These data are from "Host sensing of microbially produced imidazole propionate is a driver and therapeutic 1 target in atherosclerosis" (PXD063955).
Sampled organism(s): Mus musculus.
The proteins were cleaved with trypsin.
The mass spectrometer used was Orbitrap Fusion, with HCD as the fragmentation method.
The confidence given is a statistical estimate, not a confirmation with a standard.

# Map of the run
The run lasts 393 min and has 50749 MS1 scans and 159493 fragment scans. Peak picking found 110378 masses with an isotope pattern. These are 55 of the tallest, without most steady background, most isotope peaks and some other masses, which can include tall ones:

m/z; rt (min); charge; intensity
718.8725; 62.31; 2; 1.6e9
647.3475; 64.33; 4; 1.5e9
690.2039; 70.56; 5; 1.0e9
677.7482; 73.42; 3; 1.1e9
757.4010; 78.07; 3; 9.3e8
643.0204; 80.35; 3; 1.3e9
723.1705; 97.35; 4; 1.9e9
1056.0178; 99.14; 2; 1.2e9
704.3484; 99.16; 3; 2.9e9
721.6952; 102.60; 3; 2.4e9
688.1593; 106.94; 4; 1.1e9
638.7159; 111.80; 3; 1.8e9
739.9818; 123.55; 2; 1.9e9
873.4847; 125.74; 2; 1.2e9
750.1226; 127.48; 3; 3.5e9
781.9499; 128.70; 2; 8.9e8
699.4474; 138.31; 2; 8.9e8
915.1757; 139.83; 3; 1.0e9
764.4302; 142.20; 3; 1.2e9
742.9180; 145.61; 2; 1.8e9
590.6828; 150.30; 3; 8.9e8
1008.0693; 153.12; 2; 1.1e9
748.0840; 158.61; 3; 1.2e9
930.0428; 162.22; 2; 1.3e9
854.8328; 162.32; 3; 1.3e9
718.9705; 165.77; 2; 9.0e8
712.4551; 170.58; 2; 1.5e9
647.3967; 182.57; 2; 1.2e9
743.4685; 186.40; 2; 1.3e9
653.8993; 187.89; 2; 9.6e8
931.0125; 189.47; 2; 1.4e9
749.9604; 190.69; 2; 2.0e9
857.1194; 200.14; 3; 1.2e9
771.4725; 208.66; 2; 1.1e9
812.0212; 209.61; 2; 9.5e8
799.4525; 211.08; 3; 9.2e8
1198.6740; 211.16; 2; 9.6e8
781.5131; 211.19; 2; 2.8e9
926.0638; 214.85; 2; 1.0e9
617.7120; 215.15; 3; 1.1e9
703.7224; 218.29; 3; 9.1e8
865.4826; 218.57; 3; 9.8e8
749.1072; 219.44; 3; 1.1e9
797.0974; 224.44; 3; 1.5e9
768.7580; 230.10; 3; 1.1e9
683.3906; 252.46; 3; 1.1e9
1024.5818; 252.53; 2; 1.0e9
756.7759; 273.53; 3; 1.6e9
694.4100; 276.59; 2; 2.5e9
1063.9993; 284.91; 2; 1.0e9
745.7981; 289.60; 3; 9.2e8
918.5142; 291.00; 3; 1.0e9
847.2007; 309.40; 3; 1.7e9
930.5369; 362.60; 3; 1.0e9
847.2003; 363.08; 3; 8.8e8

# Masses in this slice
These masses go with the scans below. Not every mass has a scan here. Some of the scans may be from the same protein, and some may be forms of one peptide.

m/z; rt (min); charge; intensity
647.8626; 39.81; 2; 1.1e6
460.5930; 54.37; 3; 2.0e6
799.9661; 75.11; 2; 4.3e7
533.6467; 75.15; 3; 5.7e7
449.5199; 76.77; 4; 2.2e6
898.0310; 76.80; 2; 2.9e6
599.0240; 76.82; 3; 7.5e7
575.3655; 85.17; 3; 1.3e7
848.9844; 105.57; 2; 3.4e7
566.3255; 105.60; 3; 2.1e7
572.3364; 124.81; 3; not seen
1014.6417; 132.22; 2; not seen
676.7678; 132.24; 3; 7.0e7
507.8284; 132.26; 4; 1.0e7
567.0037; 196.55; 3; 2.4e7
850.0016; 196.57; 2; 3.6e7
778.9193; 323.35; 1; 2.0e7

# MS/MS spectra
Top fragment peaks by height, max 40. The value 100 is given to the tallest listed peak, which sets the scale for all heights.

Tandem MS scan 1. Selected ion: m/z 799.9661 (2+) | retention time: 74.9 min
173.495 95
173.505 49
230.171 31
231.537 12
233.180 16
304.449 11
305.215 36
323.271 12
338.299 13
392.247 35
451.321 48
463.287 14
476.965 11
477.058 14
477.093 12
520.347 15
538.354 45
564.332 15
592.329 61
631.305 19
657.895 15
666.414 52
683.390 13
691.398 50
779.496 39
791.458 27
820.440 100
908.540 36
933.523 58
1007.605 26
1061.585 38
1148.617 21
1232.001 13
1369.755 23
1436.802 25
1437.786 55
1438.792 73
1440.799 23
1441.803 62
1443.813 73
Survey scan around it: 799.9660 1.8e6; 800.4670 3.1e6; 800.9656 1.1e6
Peak annotations: 451.321 y1, 538.354 y2, 666.414 y3, 779.496 y4, 908.540 y5, 1007.605 y6, 392.247 b1, 463.287 b2, 592.329 b3, 691.398 b4, 820.440 b5, 933.523 b6, 1061.585 b7, 1148.617 b8, 520.347 y2-H2O, 564.332 a3, 791.458 p-NH3 2+, 305.215 cleaved tag
Leading candidate: (tmtpro)-SAEVELQSK(tmtpro) - confident

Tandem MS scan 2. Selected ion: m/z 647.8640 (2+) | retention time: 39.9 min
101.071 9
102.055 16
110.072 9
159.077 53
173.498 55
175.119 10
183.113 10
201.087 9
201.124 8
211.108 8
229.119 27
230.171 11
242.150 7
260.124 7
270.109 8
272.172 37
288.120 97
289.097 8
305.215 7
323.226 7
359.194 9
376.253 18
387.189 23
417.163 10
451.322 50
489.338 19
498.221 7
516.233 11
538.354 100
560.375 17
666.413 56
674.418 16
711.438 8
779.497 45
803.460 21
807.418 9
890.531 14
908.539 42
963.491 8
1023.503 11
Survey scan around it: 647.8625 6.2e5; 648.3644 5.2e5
Compared with scan 1, the neutral mass is about 304.20 Da lighter. The peaks in common include scan 1's y1, y2, y3, y4 and y5. Moved by the same mass: that scan's b2 to 159.077, b3 to 288.120, b4 to 387.189, b5 to 516.233.
Peak annotations: 451.322 y1, 538.354 y2, 666.413 y3, 779.497 y4, 908.539 y5, 159.077 b2, 288.120 b3, 387.189 b4, 516.233 b5, 890.531 y5-H2O, 270.109 b3-H2O, 498.221 b5-H2O, 260.124 a3, 359.194 a4, 201.087 internal AE, 201.124 internal EV-CO, 211.108 internal EV-H2O, 229.119 internal EV, 242.150 internal LQ, 101.071 imm(Q), 102.055 imm(E), 305.215 cleaved tag
Leading candidate: SAEVELQSK(tmtpro) - confident

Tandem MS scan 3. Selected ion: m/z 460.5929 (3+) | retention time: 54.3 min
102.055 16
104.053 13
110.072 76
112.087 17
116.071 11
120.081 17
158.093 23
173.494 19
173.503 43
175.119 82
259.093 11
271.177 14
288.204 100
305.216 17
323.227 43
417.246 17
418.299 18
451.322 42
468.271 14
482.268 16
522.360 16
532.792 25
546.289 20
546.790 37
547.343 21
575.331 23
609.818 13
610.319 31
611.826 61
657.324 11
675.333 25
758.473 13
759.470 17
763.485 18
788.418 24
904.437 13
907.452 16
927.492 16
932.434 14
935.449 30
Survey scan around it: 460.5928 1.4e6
Peak annotations: 175.119 y1, 288.204 y2, 417.246 y3, 546.289 y4, 675.333 y5, 788.418 y6, 482.268 b5 2+, 546.790 b6 2+, 158.093 y1-NH3, 271.177 y2-NH3, 657.324 y5-H2O, 927.492 y7-NH3, 575.331 b2-NH3, 102.055 imm(E), 104.053 imm(M), 112.087 imm(R-NH3), 305.216 cleaved tag
Leading candidate: (tmtpro)-MRIEEEIR - confident

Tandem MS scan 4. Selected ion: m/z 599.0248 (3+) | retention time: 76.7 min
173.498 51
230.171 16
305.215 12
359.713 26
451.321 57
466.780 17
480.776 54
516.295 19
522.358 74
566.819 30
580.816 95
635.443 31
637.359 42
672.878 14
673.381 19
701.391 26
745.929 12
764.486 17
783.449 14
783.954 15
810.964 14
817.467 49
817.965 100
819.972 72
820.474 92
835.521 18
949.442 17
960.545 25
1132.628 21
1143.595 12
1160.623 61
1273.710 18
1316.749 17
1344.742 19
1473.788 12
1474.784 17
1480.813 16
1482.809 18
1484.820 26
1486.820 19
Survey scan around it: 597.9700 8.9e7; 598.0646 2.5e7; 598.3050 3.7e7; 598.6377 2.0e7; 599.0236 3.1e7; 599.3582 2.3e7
Peak annotations: 451.321 y1, 522.358 y2, 635.443 y3, 764.486 y4, 835.521 y5, 359.713 b3 2+, 960.545 b5, 480.776 b5 2+, 516.295 b6 2+, 1160.623 b7, 580.816 b7 2+, 1273.710 b8, 637.359 b8 2+, 1344.742 b9, 672.878 b9 2+, 1316.749 y9-H2O, 701.391 b3-NH3, 1143.595 b7-NH3, 1132.628 a7, 305.215 cleaved tag, 673.381 b9 2+ iso1
Leading candidate: (tmtpro)-RQELEAELAK(tmtpro) - confident

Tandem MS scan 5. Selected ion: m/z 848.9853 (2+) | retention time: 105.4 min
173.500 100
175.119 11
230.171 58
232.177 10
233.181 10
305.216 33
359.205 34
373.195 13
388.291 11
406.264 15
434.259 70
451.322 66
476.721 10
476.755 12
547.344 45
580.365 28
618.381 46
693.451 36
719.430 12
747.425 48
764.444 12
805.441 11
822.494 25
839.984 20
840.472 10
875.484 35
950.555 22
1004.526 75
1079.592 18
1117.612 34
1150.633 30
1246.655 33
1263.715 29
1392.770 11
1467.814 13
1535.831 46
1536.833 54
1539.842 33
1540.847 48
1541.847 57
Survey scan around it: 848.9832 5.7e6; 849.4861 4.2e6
Peak annotations: 451.322 y1, 580.365 y2, 693.451 y3, 822.494 y4, 950.555 y5, 1079.592 y6, 1150.633 y7, 1263.715 y8, 434.259 b1, 547.344 b2, 618.381 b3, 747.425 b4, 875.484 b5, 1004.526 b6, 1117.612 b7, 1246.655 b8, 406.264 a1, 719.430 a4, 839.984 p-H2O 2+, 840.472 p-NH3 2+, 305.216 cleaved tag
Leading candidate: (tmtpro)-ELAEQELEK(tmtpro) - confident

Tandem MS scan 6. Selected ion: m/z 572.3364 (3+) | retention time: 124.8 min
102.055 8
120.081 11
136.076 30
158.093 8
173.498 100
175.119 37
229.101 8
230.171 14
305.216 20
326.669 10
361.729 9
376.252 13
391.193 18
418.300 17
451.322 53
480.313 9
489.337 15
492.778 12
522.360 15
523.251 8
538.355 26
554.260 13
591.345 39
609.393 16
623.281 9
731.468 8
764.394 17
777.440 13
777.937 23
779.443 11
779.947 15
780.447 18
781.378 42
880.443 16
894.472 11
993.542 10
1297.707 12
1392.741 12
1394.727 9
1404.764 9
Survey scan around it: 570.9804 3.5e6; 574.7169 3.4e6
Peak annotations: 451.322 y1, 538.355 y2, 609.393 y3, 376.252 b1, 781.378 b4, 880.443 b5, 993.542 b6, 102.055 imm(E), 305.216 cleaved tag
Leading candidate: (tmtpro)-AEM(ox)EVLLASK(tmtpro) - confident

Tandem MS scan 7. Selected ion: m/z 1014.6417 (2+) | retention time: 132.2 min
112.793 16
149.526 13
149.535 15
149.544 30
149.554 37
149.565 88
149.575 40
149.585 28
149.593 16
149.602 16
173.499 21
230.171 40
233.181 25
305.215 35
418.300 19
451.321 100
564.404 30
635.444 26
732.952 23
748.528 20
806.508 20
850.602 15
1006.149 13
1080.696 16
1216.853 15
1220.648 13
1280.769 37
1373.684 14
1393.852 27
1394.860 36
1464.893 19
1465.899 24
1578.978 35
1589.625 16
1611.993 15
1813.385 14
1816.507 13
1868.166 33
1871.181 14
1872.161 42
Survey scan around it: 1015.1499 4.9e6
Peak annotations: 451.321 y1, 564.404 y2, 635.444 y3, 748.528 y4, 418.300 b1, 850.602 b2, 1080.696 b4, 1280.769 b6, 1393.852 b7, 1464.893 b8, 732.952 b8 2+, 1006.149 p-NH3 2+, 305.215 cleaved tag, 1394.860 b7 iso1, 1465.899 b8 iso1
Leading candidate: (tmtpro)-LK(tmtpro)TEAEIALK(tmtpro) - probable

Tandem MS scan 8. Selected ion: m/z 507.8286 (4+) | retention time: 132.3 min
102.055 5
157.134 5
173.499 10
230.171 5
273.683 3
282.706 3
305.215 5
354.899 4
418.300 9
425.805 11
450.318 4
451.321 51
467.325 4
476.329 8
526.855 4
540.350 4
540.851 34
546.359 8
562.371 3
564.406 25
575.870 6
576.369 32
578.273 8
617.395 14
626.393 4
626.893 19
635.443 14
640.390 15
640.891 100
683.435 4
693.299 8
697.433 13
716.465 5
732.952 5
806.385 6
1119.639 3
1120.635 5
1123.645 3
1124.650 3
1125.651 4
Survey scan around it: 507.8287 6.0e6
Same neutral mass as scan 7, at another charge and at about the same time. Recurring here: that scan's b1, b8 2+, y1, y2 and y3.
Peak annotations: 451.321 y1, 564.406 y2, 282.706 y2 2+, 635.443 y3, 418.300 b1, 425.805 b2 2+, 476.329 b3 2+, 540.851 b4 2+, 576.369 b5 2+, 640.891 b6 2+, 697.433 b7 2+, 732.952 b8 2+, 467.325 b3-H2O 2+, 102.055 imm(E), 305.215 cleaved tag
Leading candidate: (tmtpro)-LK(tmtpro)TEAEIALK(tmtpro) - confident

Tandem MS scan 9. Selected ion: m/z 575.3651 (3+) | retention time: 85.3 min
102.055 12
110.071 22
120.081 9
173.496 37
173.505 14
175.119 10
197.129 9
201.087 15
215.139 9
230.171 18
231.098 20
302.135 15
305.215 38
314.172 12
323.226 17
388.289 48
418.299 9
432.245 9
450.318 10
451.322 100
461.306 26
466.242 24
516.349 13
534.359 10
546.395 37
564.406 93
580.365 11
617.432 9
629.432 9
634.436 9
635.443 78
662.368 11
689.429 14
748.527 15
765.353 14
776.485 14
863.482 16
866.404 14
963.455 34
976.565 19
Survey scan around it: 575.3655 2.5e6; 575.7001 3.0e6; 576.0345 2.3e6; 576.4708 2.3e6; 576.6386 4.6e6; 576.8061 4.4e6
Compared with scan 7, this peptide measures about 304.20 Da lighter. Shared peaks include that scan's y1, y2, y3 and y4. Moved by the same mass: scan 7's b2 to 546.395, b4 to 776.485, b6 to 976.565.
Peak annotations: 451.322 y1, 564.406 y2, 635.443 y3, 748.527 y4, 546.395 b2, 776.485 b4, 976.565 b6, 617.432 y3-H2O, 629.432 b3-H2O, 201.087 internal EA, 231.098 internal TE, 302.135 internal TEA, 314.172 internal AEI, 516.349 internal K(tmtpro)T-H2O, 534.359 internal K(tmtpro)T, 102.055 imm(E), 305.215 cleaved tag
Leading candidate: LK(tmtpro)TEAEIALK(tmtpro) - confident

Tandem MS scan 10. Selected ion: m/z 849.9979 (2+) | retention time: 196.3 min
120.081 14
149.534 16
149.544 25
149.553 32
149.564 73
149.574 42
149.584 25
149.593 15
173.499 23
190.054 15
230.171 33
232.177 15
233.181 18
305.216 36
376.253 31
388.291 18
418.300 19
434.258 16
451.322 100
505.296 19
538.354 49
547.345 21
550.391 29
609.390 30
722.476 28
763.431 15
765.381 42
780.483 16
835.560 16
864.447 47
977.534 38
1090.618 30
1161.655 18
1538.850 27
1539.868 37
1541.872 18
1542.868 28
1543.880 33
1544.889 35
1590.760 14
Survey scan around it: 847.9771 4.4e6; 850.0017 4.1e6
Compared with scan 6, this peptide measures about 16.01 Da lighter. Recurring here: that scan's b1, y1, y2 and y3. Shifted by that mass: scan 6's b4 to 765.381, b5 to 864.447, b6 to 977.534.
Peak annotations: 451.322 y1, 538.354 y2, 609.390 y3, 722.476 y4, 835.560 y5, 376.253 b1, 505.296 b2, 765.381 b4, 864.447 b5, 977.534 b6, 1090.618 b7, 1161.655 b8, 305.216 cleaved tag
Leading candidate: (tmtpro)-AEMEVLLASK(tmtpro) - confident

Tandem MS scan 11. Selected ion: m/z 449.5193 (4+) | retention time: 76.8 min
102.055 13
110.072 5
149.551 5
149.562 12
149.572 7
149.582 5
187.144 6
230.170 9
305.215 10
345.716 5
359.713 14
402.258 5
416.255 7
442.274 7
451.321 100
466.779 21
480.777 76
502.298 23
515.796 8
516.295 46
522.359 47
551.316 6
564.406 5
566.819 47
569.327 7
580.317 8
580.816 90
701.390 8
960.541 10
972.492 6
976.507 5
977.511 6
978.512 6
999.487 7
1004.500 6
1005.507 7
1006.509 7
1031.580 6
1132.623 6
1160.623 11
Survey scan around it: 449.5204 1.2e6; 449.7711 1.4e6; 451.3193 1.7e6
Same neutral mass as scan 4, in a different charge state and at about the same time. Shared peaks include that scan's b3 2+, b5, b5 2+, b6 2+, b7, b7 2+, y1 and y2.
Peak annotations: 451.321 y1, 522.359 y2, 359.713 b3 2+, 416.255 b4 2+, 960.541 b5, 480.777 b5 2+, 1031.580 b6, 516.295 b6 2+, 1160.623 b7, 580.816 b7 2+, 701.390 b3-NH3, 102.055 imm(E), 305.215 cleaved tag
Leading candidate: (tmtpro)-RQELEAELAK(tmtpro) - confident

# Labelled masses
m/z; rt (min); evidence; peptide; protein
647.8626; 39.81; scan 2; SAEVELQSK(tmtpro); Plec
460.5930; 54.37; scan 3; (tmtpro)-MRIEEEIR; Plec
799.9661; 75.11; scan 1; (tmtpro)-SAEVELQSK(tmtpro); Plec
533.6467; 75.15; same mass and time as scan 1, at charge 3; (tmtpro)-SAEVELQSK(tmtpro); Plec
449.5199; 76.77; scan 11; (tmtpro)-RQELEAELAK(tmtpro); Plec
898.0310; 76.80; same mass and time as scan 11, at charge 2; (tmtpro)-RQELEAELAK(tmtpro); Plec
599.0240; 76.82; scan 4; (tmtpro)-RQELEAELAK(tmtpro); Plec
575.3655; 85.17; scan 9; LK(tmtpro)TEAEIALK(tmtpro); Plec
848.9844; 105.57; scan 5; (tmtpro)-ELAEQELEK(tmtpro); Plec
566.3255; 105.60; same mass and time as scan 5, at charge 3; (tmtpro)-ELAEQELEK(tmtpro); Plec
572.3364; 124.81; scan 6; (tmtpro)-AEM(ox)EVLLASK(tmtpro); Plec
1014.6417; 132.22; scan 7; (tmtpro)-LK(tmtpro)TEAEIALK(tmtpro); Plec
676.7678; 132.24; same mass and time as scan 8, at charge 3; (tmtpro)-LK(tmtpro)TEAEIALK(tmtpro); Plec
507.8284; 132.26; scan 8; (tmtpro)-LK(tmtpro)TEAEIALK(tmtpro); Plec
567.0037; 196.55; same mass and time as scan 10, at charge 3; (tmtpro)-AEMEVLLASK(tmtpro); Plec
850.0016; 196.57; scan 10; (tmtpro)-AEMEVLLASK(tmtpro); Plec
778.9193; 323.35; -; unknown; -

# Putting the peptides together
- Scans 1, 2, 3, 4, 5, 6, 7, 8, 9, 10 and 11: 6 peptides of Plectin (Plec, Q9QXS1). These scans cover residues 1593-1600, 1718-1726, 1833-1841, 1895-1904, 1907-1916 and 1993-2002 of its 4691 residues.